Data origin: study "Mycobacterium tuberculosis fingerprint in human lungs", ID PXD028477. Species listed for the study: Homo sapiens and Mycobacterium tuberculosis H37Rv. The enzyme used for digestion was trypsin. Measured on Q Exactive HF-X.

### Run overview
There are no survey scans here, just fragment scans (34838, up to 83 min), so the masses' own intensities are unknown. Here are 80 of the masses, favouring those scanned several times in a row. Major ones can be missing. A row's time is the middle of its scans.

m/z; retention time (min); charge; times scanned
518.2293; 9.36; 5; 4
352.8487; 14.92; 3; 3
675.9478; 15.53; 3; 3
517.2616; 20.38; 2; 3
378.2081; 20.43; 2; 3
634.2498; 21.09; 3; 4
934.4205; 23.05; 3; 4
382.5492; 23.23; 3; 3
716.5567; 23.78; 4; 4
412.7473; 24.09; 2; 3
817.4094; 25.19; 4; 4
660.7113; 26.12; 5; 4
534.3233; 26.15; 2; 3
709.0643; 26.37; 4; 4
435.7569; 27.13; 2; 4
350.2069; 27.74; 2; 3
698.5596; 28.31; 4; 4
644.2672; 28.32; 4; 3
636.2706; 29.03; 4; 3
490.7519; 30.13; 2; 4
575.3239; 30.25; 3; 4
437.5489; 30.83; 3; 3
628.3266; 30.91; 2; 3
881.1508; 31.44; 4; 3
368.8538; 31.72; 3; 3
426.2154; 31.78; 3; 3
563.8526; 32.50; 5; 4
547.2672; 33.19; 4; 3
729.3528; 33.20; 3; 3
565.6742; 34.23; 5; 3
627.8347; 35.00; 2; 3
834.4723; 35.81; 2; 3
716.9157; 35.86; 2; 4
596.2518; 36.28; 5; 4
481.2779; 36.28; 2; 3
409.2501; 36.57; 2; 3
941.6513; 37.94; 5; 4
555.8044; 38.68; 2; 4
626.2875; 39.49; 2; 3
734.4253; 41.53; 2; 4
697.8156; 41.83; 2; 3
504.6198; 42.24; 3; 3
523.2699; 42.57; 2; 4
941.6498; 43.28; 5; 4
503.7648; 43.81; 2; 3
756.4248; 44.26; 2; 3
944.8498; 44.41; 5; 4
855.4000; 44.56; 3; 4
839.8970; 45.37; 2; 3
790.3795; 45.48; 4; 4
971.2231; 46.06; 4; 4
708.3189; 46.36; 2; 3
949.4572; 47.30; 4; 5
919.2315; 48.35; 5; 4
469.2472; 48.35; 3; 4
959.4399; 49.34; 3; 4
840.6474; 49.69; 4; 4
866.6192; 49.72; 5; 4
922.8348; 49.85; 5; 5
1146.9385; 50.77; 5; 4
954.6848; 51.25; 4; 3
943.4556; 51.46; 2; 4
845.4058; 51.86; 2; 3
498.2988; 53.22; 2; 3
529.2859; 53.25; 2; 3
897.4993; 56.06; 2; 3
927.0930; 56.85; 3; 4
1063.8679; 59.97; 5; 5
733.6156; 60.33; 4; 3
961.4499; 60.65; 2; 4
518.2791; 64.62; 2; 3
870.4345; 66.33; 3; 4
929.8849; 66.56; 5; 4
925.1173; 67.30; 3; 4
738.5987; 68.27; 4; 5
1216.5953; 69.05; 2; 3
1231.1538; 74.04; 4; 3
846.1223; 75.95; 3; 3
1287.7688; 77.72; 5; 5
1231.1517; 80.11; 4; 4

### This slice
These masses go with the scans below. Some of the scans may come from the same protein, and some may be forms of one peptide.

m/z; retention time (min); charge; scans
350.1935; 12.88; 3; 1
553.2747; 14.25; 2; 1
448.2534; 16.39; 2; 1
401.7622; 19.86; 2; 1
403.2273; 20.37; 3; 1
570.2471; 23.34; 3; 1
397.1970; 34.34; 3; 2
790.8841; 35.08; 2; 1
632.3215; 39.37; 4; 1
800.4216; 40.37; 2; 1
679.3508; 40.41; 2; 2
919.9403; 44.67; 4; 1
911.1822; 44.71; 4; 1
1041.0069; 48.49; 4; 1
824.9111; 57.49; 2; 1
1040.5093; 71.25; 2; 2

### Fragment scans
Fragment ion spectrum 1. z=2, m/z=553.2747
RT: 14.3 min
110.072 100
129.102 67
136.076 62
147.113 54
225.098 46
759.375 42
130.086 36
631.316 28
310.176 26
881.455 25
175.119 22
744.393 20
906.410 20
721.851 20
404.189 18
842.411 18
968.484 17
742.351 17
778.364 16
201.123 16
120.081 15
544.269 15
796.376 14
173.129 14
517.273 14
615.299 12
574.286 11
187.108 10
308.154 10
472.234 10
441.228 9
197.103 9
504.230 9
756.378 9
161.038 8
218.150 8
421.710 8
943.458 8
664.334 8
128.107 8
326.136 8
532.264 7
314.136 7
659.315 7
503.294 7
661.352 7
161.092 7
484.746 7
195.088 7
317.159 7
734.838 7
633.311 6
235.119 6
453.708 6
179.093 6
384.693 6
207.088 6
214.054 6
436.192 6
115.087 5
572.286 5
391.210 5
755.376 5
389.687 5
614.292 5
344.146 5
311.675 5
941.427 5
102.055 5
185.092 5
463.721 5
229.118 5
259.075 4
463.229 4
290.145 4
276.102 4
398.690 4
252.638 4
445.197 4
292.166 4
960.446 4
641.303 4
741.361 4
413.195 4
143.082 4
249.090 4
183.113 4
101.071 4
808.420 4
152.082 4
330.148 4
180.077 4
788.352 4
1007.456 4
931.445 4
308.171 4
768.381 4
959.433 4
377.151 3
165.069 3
Top candidate: HSHGITYYK
Match confidence: 99%
Peak labels:
* 110.072 = immonium H
* 129.102 = y1-H2O
* 136.076 = immonium Y
* 147.113 = y1
* 225.098 = b2
* 130.086 = y1-NH3
* 310.176 = y2
* 881.455 = y7
* 744.393 = y6
* 968.484 = y8
* 778.364 = b7-H2O
* 544.269 = parent-H2O++
* 796.376 = b7
* 615.299 = b6-H2O
* 574.286 = y4
* 308.154 = b6-H2O++
* 441.228 = y7++
* 197.103 = a2
* 532.264 = b5
* 484.746 = y8++
* 195.088 = int HG
* 317.159 = b6++
* 633.311 = b6
* 207.088 = b2-H2O
* 389.687 = b7-H2O++
* 344.146 = b3-H2O
* 941.427 = b8-H2O
* 398.690 = b7++
* 292.166 = y2-H2O
* 931.445 = a8
* 308.171 = int HGI
* 768.381 = a7
* 959.433 = b8

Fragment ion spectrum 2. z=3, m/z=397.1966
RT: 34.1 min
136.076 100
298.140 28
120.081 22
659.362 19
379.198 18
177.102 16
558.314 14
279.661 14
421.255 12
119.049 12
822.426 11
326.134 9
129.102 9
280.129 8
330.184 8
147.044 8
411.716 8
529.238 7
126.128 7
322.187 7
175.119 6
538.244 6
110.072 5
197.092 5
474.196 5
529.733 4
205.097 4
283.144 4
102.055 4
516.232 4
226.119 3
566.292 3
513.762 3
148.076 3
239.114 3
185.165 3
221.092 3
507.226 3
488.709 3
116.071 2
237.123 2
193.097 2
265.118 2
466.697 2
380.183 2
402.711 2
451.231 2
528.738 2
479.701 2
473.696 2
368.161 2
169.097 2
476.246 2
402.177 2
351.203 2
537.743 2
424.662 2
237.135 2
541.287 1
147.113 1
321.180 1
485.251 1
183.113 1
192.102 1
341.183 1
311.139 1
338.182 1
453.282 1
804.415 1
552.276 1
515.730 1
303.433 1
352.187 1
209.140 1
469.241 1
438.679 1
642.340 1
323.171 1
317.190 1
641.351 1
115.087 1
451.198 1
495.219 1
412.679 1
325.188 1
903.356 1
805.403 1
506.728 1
Top candidate: YGFYTHVFR
Match confidence: 99%
Peak labels:
* 136.076 = immonium Y
* 120.081 = immonium F
* 659.362 = y5
* 177.102 = int GF-CO
* 558.314 = y4
* 279.661 = y4++
* 421.255 = y3
* 822.426 = y6
* 330.184 = y5++
* 411.716 = y6++
* 322.187 = y2
* 175.119 = y1
* 110.072 = immonium H
* 205.097 = int GF
* 283.144 = int FY-CO
* 513.762 = y8++
* 239.114 = int TH
* 221.092 = b2
* 237.123 = int YT-CO
* 193.097 = a2
* 265.118 = int YT
* 402.711 = y6-H2O++
* 368.161 = b3
* 476.246 = y7-H2O++
* 402.177 = int YTH
* 237.135 = int HV
* 541.287 = y4-NH3
* 321.180 = y5-H2O++
* 485.251 = y7++
* 311.139 = int FY
* 338.182 = int THV
* 804.415 = y6-H2O
* 209.140 = int HV-CO
* 642.340 = y5-NH3
* 641.351 = y5-H2O
* 805.403 = y6-NH3

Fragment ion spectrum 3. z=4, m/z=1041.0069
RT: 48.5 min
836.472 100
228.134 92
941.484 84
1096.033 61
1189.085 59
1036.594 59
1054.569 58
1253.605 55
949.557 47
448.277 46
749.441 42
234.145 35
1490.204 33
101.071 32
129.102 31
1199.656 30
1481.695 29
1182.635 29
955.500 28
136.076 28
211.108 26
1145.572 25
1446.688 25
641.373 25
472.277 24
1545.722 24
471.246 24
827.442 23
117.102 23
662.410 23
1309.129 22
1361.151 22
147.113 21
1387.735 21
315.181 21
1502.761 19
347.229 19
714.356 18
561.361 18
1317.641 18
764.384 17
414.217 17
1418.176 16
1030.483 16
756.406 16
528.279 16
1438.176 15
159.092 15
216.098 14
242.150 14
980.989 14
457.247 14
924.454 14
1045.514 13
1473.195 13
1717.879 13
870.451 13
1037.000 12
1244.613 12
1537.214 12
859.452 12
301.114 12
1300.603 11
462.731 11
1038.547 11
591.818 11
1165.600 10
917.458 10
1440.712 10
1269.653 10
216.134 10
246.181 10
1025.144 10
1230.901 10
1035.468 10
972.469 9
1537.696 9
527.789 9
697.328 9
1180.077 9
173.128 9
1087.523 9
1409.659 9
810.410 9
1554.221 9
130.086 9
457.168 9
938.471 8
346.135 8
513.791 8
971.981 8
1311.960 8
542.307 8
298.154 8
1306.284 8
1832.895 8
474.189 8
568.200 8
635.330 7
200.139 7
Top candidate: VQWKVDNALQSGNSQESVTEQDSKDSTYSLSSTLTLSK
Match confidence: 99%
Peak labels:
* 836.472 = y8
* 228.134 = b2
* 941.484 = b8
* 1096.033 = y20++
* 1189.085 = y22++
* 1036.594 = y10
* 1054.569 = b9
* 1253.605 = y23++
* 949.557 = y9
* 448.277 = y4
* 749.441 = y7
* 234.145 = y2
* 1490.204 = y28++
* 101.071 = immonium Q
* 129.102 = y1-H2O
* 1199.656 = y11
* 1481.695 = b27++
* 1182.635 = b10
* 136.076 = immonium Y
* 211.108 = b2-NH3
* 1145.572 = y21++
* 1446.688 = y27++
* 641.373 = b5
* 1545.722 = y29-NH3++
* 471.246 = b8++
* 662.410 = y6
* 1309.129 = y24-NH3++
* 1361.151 = y25++
* 147.113 = y1
* 1387.735 = y13
* 315.181 = int WK
* 1502.761 = y14
* 347.229 = y3
* 561.361 = y5
* 1317.641 = y24++
* 764.384 = b14++
* 414.217 = b3
* 1418.176 = y26++
* 756.406 = b6
* 1438.176 = y27-NH3++
* 159.092 = immonium W
* 216.098 = int QS
* 242.150 = int LQ
* 980.989 = y18++
* 924.454 = b8-NH3
* 1045.514 = y19++
* 1717.879 = y16
* 870.451 = b7
* 1037.000 = y19-NH3++
* 1244.613 = y23-H2O++
* 859.452 = y16++
* 301.114 = int DNA
* 462.731 = b8-NH3++
* 591.818 = b10++
* 1165.600 = b10-NH3
* 1440.712 = b13
* 1269.653 = b11
* 216.134 = y2-H2O
* 972.469 = y18-NH3++
* 527.789 = b9++
* 1180.077 = y22-H2O++
* 1087.523 = y20-NH3++
* 1409.659 = y26-NH3++
* 1554.221 = y29++
* 130.086 = y1-NH3
* 346.135 = int SGNS
* 971.981 = y18-H2O++
* 1311.960 = y36+++
* 542.307 = b4
* 1832.895 = y17
* 635.330 = b11++
* 200.139 = a2

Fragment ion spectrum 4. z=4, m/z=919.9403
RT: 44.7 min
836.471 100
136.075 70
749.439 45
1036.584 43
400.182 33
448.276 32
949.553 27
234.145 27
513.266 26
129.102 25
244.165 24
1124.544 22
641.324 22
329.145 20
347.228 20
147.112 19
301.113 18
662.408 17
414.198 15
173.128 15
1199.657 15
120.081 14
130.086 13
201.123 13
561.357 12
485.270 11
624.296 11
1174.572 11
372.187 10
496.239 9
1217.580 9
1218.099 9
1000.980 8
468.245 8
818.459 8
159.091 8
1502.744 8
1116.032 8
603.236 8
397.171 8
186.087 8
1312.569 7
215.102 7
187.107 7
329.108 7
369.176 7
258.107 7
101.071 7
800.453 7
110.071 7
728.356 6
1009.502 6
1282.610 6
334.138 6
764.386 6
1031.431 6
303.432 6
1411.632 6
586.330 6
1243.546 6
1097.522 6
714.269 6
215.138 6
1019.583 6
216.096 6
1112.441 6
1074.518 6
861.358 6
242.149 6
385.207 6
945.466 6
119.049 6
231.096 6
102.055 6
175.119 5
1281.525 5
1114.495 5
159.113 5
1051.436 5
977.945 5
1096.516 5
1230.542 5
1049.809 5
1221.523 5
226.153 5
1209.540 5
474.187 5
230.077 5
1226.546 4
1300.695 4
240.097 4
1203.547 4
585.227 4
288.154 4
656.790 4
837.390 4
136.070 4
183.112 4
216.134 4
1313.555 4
Relative to scan 3, the neutral mass is about 484.27 Da lighter. Recurring here: that scan's y5, y6, y7, y8, y9, y10, y11 and y14.
Top candidate: VDNALQSGNSQESVTEQDSK(+57.02)DSTYSLSSTLTLSK
Match confidence: 65%
Could also be: VDNALQSGNSQESVTEQD(+57.02)SKDSTYSLSSTLTLSK (5%)
Peak labels, assuming the first:
* 836.471 = y8
* 136.075 = immonium Y
* 749.439 = y7
* 1036.584 = y10
* 400.182 = b4
* 448.276 = y4
* 949.553 = y9
* 234.145 = y2
* 513.266 = b5
* 129.102 = y1-H2O
* 1124.544 = y20++
* 641.324 = b6
* 329.145 = b3
* 347.228 = y3
* 147.112 = y1
* 301.113 = int DNA
* 662.408 = y6
* 414.198 = int DNAL
* 173.128 = int VT-CO
* 1199.657 = y11
* 130.086 = y1-NH3
* 201.123 = int VT
* 561.357 = y5
* 485.270 = a5
* 624.296 = b6-NH3
* 372.187 = a4
* 496.239 = b5-NH3
* 1217.580 = y22++
* 1000.980 = y18-NH3++
* 818.459 = y8-H2O
* 1502.744 = y14
* 1116.032 = y20-NH3++
* 186.087 = int NA
* 1312.569 = b13-H2O
* 215.102 = b2
* 187.107 = a2
* 258.107 = int QE
* 101.071 = immonium Q
* 728.356 = b7
* 1009.502 = y18++
* 1411.632 = b14-H2O
* 1243.546 = b12
* 215.138 = int TL
* 216.096 = int QS
* 242.149 = int LQ
* 945.466 = y17++
* 231.096 = int TE
* 102.055 = immonium E
* 1230.542 = b23-H2O++
* 230.077 = int DN
* 1300.695 = y12
* 240.097 = int QE-H2O
* 288.154 = int SVT
* 183.112 = int VT-H2O
* 216.134 = y2-H2O
* 1313.555 = b13-NH3

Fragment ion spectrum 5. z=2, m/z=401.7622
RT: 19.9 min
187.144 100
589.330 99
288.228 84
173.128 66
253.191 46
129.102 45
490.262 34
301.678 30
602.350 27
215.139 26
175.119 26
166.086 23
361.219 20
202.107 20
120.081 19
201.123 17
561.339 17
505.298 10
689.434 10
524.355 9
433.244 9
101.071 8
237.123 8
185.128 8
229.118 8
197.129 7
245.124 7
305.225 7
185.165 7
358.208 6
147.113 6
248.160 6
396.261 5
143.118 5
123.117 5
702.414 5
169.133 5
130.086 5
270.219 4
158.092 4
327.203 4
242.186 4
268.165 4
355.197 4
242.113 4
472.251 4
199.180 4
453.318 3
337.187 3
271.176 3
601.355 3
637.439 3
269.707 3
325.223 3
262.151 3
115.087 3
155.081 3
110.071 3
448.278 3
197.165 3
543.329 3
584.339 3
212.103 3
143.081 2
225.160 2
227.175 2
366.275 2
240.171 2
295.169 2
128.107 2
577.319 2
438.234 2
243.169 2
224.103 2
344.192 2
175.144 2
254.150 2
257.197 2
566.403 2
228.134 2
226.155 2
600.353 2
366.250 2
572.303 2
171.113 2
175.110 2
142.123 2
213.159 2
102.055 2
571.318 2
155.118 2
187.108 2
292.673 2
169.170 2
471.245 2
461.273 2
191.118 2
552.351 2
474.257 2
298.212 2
Top candidate: LKKPVAF
Match confidence: 70%
Peak labels:
* 166.086 = y1
* 120.081 = immonium F
* 561.339 = y5
* 689.434 = y6
* 433.244 = y4
* 237.123 = y2
* 242.186 = b2
* 637.439 = b6
* 225.160 = b2-NH3
* 566.403 = b5

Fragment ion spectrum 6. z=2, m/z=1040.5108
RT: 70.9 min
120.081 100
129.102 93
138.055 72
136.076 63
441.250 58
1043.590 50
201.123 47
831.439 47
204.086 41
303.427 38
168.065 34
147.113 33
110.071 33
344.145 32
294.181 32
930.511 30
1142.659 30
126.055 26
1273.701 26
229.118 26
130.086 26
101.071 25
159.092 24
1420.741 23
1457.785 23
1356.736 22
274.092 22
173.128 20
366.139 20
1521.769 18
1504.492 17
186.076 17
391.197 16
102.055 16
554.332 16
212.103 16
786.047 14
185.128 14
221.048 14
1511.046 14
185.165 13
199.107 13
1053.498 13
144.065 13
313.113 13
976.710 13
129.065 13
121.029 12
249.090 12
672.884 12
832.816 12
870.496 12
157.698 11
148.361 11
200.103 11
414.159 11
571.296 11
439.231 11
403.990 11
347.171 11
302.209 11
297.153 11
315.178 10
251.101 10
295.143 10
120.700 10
Top candidate: DLDSQTM(+15.99)MVLVNYIFFK
Match confidence: 98%
Peak labels:
* 120.081 = immonium F
* 129.102 = y1-H2O
* 136.076 = immonium Y
* 441.250 = y3
* 1043.590 = y8
* 201.123 = a2
* 831.439 = y6
* 147.113 = y1
* 344.145 = b3
* 294.181 = y2
* 930.511 = y7
* 1142.659 = y9
* 1273.701 = y10
* 229.118 = b2
* 130.086 = y1-NH3
* 101.071 = immonium Q
* 1420.741 = y11
* 1457.785 = y12-CH4SO
* 1356.736 = y11-CH4SO
* 1521.769 = y12
* 391.197 = int NYI
* 554.332 = y4
* 249.090 = int TM(+15.99)
* 295.143 = int FF

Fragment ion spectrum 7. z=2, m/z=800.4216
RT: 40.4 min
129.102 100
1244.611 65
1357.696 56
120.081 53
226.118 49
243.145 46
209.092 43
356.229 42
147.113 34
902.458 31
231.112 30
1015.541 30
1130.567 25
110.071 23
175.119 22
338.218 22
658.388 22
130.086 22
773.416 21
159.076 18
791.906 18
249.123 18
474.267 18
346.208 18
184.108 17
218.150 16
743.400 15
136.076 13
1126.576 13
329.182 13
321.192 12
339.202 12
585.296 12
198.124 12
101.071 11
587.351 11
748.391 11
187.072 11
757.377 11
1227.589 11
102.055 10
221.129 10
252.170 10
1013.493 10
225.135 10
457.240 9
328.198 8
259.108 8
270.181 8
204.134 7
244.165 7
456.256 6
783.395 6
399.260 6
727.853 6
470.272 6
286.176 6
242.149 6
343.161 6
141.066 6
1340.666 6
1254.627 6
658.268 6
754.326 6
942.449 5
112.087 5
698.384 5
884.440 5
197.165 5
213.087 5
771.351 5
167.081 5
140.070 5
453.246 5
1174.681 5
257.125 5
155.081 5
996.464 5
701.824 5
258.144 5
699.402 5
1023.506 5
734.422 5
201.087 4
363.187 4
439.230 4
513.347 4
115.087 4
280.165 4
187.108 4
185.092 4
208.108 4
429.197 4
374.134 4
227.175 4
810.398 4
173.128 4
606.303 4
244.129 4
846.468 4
Top candidate: NKLNDLEDALQQAK
Match confidence: 99%
Peak labels:
* 129.102 = y1-H2O
* 1244.611 = y11
* 1357.696 = y12
* 226.118 = b2-NH3
* 243.145 = b2
* 356.229 = b3
* 147.113 = y1
* 902.458 = y8
* 1015.541 = y9
* 1130.567 = y10
* 338.218 = b3-H2O
* 658.388 = y6
* 130.086 = y1-NH3
* 773.416 = y7
* 159.076 = int DA-CO
* 791.906 = parent-NH3++
* 474.267 = y4
* 346.208 = y3
* 218.150 = y2
* 743.400 = y13++
* 1126.576 = b10
* 329.182 = y3-NH3
* 339.202 = b3-NH3
* 585.296 = b5
* 101.071 = immonium Q
* 587.351 = y5
* 187.072 = int DA
* 1227.589 = y11-NH3
* 102.055 = immonium E
* 1013.493 = b9
* 225.135 = b2-H2O
* 457.240 = y4-NH3
* 328.198 = y3-H2O
* 456.256 = y4-H2O
* 470.272 = b4
* 242.149 = int LQ
* 343.161 = int LND
* 1340.666 = y12-NH3
* 1254.627 = b11
* 942.449 = b8
* 698.384 = b6
* 884.440 = y8-H2O
* 453.246 = b4-NH3
* 257.125 = int QQ
* 996.464 = b9-NH3
* 429.197 = int LEDA
* 810.398 = b7-NH3

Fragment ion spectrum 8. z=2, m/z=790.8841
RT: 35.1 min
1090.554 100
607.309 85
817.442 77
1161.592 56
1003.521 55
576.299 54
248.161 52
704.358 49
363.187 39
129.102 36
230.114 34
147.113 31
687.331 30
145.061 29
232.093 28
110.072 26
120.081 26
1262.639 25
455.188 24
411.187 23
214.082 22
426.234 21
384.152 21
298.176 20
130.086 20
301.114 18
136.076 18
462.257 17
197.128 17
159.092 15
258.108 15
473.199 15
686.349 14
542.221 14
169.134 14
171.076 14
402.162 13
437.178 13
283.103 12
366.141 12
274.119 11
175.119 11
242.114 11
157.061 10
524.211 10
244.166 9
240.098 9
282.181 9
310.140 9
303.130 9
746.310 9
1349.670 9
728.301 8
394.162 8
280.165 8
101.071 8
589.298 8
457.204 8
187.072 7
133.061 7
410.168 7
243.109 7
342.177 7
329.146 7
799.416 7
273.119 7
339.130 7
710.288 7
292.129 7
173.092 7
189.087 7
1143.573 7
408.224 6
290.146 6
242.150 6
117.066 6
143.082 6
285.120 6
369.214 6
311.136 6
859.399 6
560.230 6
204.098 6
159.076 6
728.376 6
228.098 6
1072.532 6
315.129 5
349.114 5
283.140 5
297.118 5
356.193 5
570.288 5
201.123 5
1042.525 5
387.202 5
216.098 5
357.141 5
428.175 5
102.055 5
Top candidate: SGSSTASWIQNVDTK
Match confidence: 99%
Peak labels:
* 1090.554 = y9
* 817.442 = y7
* 1161.592 = y10
* 1003.521 = y8
* 576.299 = y5
* 248.161 = y2
* 704.358 = y6
* 363.187 = y3
* 129.102 = y1-H2O
* 147.113 = y1
* 687.331 = y6-NH3
* 145.061 = b2
* 232.093 = b3
* 1262.639 = y11
* 214.082 = b3-H2O
* 130.086 = y1-NH3
* 301.114 = b4-H2O
* 462.257 = y4
* 159.092 = immonium W
* 473.199 = b6-H2O
* 686.349 = y6-H2O
* 171.076 = int ST-H2O
* 402.162 = b5-H2O
* 274.119 = int SW
* 746.310 = b8-H2O
* 1349.670 = y12
* 101.071 = immonium Q
* 457.204 = int QNVD
* 243.109 = int QN
* 342.177 = int QNV
* 329.146 = int NVD
* 173.092 = int TA
* 189.087 = int ST
* 1143.573 = y10-H2O
* 242.150 = int IQ
* 117.066 = a2
* 859.399 = b9-H2O
* 560.230 = b7-H2O
* 204.098 = a3
* 159.076 = int AS
* 356.193 = int IQN
* 387.202 = int SWI

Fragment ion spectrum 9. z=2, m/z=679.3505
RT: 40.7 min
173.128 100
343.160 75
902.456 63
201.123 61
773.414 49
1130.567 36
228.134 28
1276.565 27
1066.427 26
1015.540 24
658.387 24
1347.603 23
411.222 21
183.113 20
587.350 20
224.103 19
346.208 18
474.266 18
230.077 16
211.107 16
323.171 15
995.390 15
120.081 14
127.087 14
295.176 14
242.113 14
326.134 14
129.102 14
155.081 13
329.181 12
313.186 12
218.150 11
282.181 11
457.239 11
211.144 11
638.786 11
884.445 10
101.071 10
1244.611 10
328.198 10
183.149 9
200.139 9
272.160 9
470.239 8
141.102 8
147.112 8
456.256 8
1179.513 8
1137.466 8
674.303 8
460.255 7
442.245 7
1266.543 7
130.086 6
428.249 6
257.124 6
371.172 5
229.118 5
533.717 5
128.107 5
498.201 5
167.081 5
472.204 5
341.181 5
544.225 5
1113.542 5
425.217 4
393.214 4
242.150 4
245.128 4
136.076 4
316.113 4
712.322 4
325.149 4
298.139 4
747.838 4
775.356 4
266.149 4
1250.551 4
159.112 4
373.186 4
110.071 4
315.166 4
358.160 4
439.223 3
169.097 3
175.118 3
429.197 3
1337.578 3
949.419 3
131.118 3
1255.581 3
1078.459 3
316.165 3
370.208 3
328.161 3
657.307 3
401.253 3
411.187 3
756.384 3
Against scan 7, this peptide measures about 242.14 Da lighter. The peaks in common include that scan's y4, y5, y6, y7, y8, y9, y10 and y11. Moved by the same mass: that scan's b4 to 228.134 (b2 here), b5 to 343.160 (b3 here).
Top candidate: LNDLEDALQQAK
Match confidence: 99%
Peak labels:
* 343.160 = b3
* 902.456 = y8
* 201.123 = y2-NH3
* 773.414 = y7
* 1130.567 = y10
* 228.134 = b2
* 1015.540 = y9
* 658.387 = y6
* 587.350 = y5
* 346.208 = y3
* 474.266 = y4
* 230.077 = int ND
* 211.107 = b2-NH3
* 326.134 = b3-NH3
* 129.102 = y1-H2O
* 329.181 = y3-NH3
* 313.186 = int ALQ
* 218.150 = y2
* 457.239 = y4-NH3
* 101.071 = immonium Q
* 1244.611 = y11
* 328.198 = y3-H2O
* 200.139 = a2
* 147.112 = y1
* 456.256 = y4-H2O
* 130.086 = y1-NH3
* 257.124 = int QQ
* 229.118 = int DL
* 472.204 = int NDLE
* 1113.542 = y10-NH3
* 242.150 = int LQ
* 316.113 = int EDA
* 325.149 = b3-H2O
* 315.166 = a3
* 358.160 = int DLE
* 429.197 = int LEDA
* 370.208 = int LQQ
* 328.161 = int QQA
* 756.384 = y7-NH3

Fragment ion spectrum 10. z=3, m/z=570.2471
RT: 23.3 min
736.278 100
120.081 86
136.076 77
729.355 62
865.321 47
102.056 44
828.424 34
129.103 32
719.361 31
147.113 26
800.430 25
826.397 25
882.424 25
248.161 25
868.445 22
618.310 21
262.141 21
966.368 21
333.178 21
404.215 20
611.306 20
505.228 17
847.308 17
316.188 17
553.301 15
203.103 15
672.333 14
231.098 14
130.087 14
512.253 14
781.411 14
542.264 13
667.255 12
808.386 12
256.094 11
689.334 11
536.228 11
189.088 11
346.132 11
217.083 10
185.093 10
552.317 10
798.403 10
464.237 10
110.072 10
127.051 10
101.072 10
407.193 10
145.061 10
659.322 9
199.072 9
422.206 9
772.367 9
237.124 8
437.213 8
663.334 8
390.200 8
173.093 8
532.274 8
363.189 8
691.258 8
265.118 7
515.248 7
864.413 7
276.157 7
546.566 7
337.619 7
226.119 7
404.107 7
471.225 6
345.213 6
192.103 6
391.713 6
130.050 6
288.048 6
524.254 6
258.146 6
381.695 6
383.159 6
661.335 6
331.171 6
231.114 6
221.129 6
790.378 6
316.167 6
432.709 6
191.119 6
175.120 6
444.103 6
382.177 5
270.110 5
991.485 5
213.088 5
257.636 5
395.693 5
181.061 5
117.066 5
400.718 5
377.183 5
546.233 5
Top candidate: no confident match

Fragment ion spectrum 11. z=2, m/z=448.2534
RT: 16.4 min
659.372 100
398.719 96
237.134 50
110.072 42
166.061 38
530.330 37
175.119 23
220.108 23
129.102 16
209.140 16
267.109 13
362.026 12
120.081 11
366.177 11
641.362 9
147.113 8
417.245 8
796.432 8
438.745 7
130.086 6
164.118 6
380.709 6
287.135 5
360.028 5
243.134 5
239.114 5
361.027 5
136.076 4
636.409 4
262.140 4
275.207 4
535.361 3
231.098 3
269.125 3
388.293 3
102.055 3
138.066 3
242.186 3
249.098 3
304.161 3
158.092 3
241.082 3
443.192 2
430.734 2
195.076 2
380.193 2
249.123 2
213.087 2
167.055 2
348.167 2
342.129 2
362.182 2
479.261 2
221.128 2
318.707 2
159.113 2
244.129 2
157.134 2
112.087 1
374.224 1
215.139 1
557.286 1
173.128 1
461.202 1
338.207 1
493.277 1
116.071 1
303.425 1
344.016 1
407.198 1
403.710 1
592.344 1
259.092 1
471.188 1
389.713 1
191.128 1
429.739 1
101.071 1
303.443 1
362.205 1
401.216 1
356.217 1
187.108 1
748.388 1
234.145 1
Top candidate: VHELIER
Match confidence: 99%
Peak labels:
* 659.372 = y5
* 398.719 = y6++
* 237.134 = b2
* 110.072 = immonium H
* 530.330 = y4
* 175.119 = y1
* 209.140 = a2
* 267.109 = int HE
* 366.177 = b3
* 641.362 = y5-H2O
* 417.245 = y3
* 796.432 = y6
* 287.135 = y2-NH3
* 243.134 = int EL
* 239.114 = int HE-CO
* 102.055 = immonium E
* 249.098 = int HE-H2O
* 304.161 = y2
* 158.092 = y1-NH3
* 380.193 = int HEL
* 348.167 = b3-H2O
* 362.182 = int HEL-H2O
* 479.261 = b4
* 112.087 = immonium R-NH3
* 215.139 = int EL-CO
* 338.207 = int ELI-H2O
* 493.277 = int HELI
* 592.344 = b5
* 389.713 = y6-H2O++
* 356.217 = int ELI

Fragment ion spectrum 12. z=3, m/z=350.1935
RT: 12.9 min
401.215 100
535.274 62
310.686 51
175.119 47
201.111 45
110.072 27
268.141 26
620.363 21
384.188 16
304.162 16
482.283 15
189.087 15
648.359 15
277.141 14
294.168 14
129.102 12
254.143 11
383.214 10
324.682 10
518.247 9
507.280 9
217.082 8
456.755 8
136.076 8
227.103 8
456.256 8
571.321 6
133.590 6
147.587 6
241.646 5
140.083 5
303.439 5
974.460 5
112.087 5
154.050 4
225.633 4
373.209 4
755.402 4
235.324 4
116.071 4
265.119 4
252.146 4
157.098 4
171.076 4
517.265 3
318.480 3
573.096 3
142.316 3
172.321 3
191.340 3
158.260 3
Top candidate: RHLPSGPER
Match confidence: 90%
Peak labels:
* 401.215 = y3
* 175.119 = y1
* 201.111 = y3++
* 110.072 = immonium H
* 620.363 = a6
* 384.188 = y3-NH3
* 304.162 = y2
* 648.359 = b6
* 277.141 = b2-NH3
* 294.168 = b2
* 324.682 = b6++
* 227.103 = int PE
* 147.587 = b2++
* 112.087 = immonium R-NH3
* 373.209 = b7++
* 755.402 = y7

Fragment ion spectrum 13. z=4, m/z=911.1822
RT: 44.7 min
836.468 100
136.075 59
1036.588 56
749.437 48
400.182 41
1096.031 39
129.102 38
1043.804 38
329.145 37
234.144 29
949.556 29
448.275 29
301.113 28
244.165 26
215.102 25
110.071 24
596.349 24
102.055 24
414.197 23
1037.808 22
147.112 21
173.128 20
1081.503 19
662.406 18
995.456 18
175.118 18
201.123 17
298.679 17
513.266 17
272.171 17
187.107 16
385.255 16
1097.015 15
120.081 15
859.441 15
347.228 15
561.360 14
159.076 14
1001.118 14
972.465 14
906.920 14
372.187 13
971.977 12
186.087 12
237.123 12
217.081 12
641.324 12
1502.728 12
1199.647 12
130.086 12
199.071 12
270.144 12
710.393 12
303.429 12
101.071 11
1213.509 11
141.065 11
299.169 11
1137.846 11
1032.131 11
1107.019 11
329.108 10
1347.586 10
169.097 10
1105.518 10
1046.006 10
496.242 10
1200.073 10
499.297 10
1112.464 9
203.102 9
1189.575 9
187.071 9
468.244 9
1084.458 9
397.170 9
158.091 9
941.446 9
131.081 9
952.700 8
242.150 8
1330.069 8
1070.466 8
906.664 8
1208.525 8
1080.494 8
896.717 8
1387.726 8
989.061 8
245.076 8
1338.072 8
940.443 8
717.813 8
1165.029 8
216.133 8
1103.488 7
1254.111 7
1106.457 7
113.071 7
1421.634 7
Relative to scan 3, the neutral mass is about 519.30 Da lighter. Recurring here: scan 3's y6, y7, y8, y9, y10, y11, y13 and y16++.
Top candidate: VDNALQSGNSQESVTEQDSKDSTYSLSSTLTLSK + a sodium ion in place of a proton (+21.982 Da) (site open)
Match confidence: 90%
Peak labels:
* 836.468 = y8
* 136.075 = immonium Y
* 1036.588 = y10
* 749.437 = y7
* 400.182 = b4
* 129.102 = y1-H2O
* 1043.804 = y29+++
* 329.145 = b3
* 234.144 = y2
* 949.556 = y9
* 448.275 = y4
* 301.113 = int DNA
* 215.102 = b2
* 102.055 = immonium E
* 414.197 = int DNAL
* 147.112 = y1
* 173.128 = int VT-CO
* 1081.503 = y30+++
* 662.406 = y6
* 201.123 = int VT
* 513.266 = b5
* 187.107 = a2
* 859.441 = y16++
* 347.228 = y3
* 561.360 = y5
* 1001.118 = y28+++
* 972.465 = y18-NH3++
* 906.920 = parent-NH3++++
* 372.187 = a4
* 971.977 = y18-H2O++
* 186.087 = int NA
* 217.081 = int ES
* 641.324 = b6
* 1199.647 = y11
* 130.086 = y1-NH3
* 199.071 = int ES-H2O
* 101.071 = immonium Q
* 1213.509 = b23-NH3++
* 299.169 = int NAL
* 1107.019 = y20++
* 496.242 = b5-NH3
* 1200.073 = y22++
* 158.091 = int NA-CO
* 242.150 = int LQ
* 1070.466 = b20++
* 906.664 = parent-H2O++++
* 1387.726 = y13
* 1338.072 = b25-H2O++
* 216.133 = y2-H2O

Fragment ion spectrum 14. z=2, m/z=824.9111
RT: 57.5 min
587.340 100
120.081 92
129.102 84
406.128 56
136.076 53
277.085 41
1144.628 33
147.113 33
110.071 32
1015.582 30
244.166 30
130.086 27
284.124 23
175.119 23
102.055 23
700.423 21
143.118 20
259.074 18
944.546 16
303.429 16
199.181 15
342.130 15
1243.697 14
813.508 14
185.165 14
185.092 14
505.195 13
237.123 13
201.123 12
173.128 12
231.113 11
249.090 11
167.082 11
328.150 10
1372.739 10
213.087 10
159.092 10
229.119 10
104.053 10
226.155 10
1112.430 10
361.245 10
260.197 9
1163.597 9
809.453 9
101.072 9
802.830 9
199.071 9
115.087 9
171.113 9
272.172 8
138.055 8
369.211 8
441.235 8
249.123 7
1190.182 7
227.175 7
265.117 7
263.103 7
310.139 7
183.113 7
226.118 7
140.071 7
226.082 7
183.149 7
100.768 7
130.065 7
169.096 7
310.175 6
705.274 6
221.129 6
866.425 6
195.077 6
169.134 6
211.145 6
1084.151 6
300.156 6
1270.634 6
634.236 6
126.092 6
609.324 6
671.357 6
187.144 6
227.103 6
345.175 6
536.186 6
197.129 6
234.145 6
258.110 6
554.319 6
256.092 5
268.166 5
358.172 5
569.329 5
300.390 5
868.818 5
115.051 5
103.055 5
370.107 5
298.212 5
Top candidate: M(+15.99)EEVEAMLLPETLK
Match confidence: 99%
Peak labels:
* 587.340 = y5
* 129.102 = y1-H2O
* 406.128 = b3
* 277.085 = b2
* 1144.628 = y10
* 147.113 = y1
* 1015.582 = y9
* 130.086 = y1-NH3
* 102.055 = immonium E
* 700.423 = y6
* 259.074 = b2-H2O
* 944.546 = y8
* 342.130 = b3-CH4SO
* 1243.697 = y11
* 813.508 = y7
* 505.195 = b4
* 249.090 = a2
* 328.150 = int PET
* 1372.739 = y12
* 213.087 = b2-CH4SO
* 104.053 = immonium M
* 361.245 = y3
* 260.197 = y2
* 441.235 = int LPET
* 310.139 = int PET-H2O
* 705.274 = b6
* 300.156 = int VEA
* 634.236 = b5
* 569.329 = y5-H2O

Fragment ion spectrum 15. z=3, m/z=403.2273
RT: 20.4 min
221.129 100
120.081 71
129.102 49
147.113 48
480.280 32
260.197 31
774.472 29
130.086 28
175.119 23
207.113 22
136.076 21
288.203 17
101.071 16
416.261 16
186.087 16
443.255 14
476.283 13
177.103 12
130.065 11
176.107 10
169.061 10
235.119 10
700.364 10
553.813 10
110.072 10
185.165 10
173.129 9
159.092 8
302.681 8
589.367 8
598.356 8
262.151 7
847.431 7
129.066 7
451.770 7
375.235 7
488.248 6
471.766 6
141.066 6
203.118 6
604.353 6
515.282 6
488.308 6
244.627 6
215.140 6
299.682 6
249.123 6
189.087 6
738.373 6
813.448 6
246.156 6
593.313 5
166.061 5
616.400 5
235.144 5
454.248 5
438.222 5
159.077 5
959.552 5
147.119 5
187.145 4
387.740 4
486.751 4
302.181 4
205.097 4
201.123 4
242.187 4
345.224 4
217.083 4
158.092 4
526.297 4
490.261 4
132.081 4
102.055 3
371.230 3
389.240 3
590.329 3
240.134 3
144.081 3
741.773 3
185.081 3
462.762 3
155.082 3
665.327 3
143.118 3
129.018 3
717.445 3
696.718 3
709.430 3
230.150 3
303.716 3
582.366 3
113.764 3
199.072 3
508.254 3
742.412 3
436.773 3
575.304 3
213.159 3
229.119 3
Top candidate: TFGQGTKVEIK
Match confidence: 99%
Peak labels:
* 221.129 = a2
* 120.081 = immonium F
* 129.102 = y1-H2O
* 147.113 = y1
* 480.280 = y9++
* 260.197 = y2
* 774.472 = y7
* 130.086 = y1-NH3
* 101.071 = immonium Q
* 186.087 = int GQ
* 443.255 = y8-NH3++
* 177.103 = int FG-CO
* 553.813 = y10++
* 451.770 = y8++
* 471.766 = y9-NH3++
* 141.066 = int GT-H2O
* 488.308 = y4
* 249.123 = b2
* 616.400 = y5
* 159.077 = int GT
* 959.552 = y9
* 387.740 = y7++
* 205.097 = int FG
* 201.123 = int VE-CO
* 242.187 = y2-H2O
* 158.092 = int GQ-CO
* 102.055 = immonium E
* 371.230 = y3-H2O
* 389.240 = y3
* 717.445 = y6
* 230.150 = int TK
* 229.119 = int VE

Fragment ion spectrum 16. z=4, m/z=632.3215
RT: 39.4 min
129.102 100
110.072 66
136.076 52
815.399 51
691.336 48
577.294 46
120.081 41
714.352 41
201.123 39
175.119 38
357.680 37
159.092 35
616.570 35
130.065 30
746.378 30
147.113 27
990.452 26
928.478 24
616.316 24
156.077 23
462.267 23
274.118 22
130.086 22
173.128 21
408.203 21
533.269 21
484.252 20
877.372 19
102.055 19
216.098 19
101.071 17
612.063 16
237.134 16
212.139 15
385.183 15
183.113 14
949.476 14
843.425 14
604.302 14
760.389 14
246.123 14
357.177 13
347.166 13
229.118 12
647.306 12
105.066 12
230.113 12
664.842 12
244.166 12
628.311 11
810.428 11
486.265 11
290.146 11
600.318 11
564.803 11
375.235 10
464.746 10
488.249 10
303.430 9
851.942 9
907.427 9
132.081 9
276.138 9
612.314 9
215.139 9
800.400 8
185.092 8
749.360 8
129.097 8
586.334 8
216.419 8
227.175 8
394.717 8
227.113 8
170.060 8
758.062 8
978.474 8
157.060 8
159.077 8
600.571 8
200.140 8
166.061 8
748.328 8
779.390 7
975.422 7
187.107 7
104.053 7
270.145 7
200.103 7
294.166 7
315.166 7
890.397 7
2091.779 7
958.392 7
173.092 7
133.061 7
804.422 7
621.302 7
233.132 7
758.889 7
Top candidate: KM(+15.99)LEEIM(+15.99)KYEASILTHDSSIR
Match confidence: 99%
Peak labels:
* 110.072 = immonium H
* 136.076 = immonium Y
* 815.399 = y7
* 577.294 = y5
* 714.352 = y6
* 175.119 = y1
* 357.680 = y6++
* 616.570 = parent-CH4SO++++ 13C
* 746.378 = y13++
* 928.478 = y8
* 616.316 = parent-CH4SO++++
* 462.267 = y4
* 408.203 = y7++
* 102.055 = immonium E
* 212.139 = b2-CH4SO
* 843.425 = b7-CH4SO
* 760.389 = b6
* 647.306 = b5
* 664.842 = y12++
* 810.428 = y14++
* 600.318 = y11++
* 564.803 = y10++
* 375.235 = y3
* 464.746 = y8++
* 907.427 = b7
* 276.138 = b2
* 104.053 = immonium M
* 890.397 = b7-NH3
Probable second peptide in the scan: DIQMTQSPSTLSASVGDR/3 at m/z 631.64, with b2 229.118, y2 290.146, y3 347.166, b3 357.177, y5 533.269, y6 604.302, y7 691.336, y8 804.422

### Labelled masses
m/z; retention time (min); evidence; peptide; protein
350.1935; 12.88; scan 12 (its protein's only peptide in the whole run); RHLPSGPER; DNAAF19 (rests on one peptide)
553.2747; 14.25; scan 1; HSHGITYYK; CP
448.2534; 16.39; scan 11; VHELIER; APOB
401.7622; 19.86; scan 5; LKKPVAF (uncertain); F2, if the peptide is right
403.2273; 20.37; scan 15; TFGQGTKVEIK; -
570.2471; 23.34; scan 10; no label; -
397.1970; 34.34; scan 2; YGFYTHVFR; F2
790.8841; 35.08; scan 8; SGSSTASWIQNVDTK; APOB
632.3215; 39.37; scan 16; KM(+15.99)LEEIM(+15.99)KYEASILTHDSSIR; FGG
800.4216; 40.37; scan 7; NKLNDLEDALQQAK; KRT1 (or a close relative)
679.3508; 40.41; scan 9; LNDLEDALQQAK; KRT1 (or a close relative)
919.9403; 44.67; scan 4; VDNALQSGNSQESVTEQDSK(+57.02)DSTYSLSSTLTLSK (uncertain); Immunoglobulin kappa light chain (P0DOX7) (or a close relative), if the peptide is right
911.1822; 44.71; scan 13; VDNALQSGNSQESVTEQDSKDSTYSLSSTLTLSK with a sodium ion in place of a proton (+21.982 Da); the site is not settled; Immunoglobulin kappa light chain (P0DOX7) (or a close relative)
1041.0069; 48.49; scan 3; VQWKVDNALQSGNSQESVTEQDSKDSTYSLSSTLTLSK; Immunoglobulin kappa light chain (P0DOX7) (or a close relative)
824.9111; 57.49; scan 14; M(+15.99)EEVEAMLLPETLK; SERPINA3
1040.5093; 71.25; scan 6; DLDSQTM(+15.99)MVLVNYIFFK; SERPINA3

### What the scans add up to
- Scans 3 and 13: 2 peptides of Immunoglobulin kappa light chain (P0DOX7). These scans cover residues 146-183 of its 214 residues. Each could also come from a close relative. Scan 4 may belong here too.
- Scans 6 and 14: 2 peptides of Alpha-1-antichymotrypsin (SERPINA3, P01011). These scans cover residues 198-214 and 284-297 of its 423 residues.
- Scans 7 and 9: 2 peptides of Keratin, type II cytoskeletal 1 (KRT1, P04264). These scans cover residues 442-455 of its 644 residues.
- Scans 8 and 11: 2 peptides of Apolipoprotein B-100 (APOB, P04114). These scans cover residues 2241-2255 and 2341-2347 of its 4563 residues.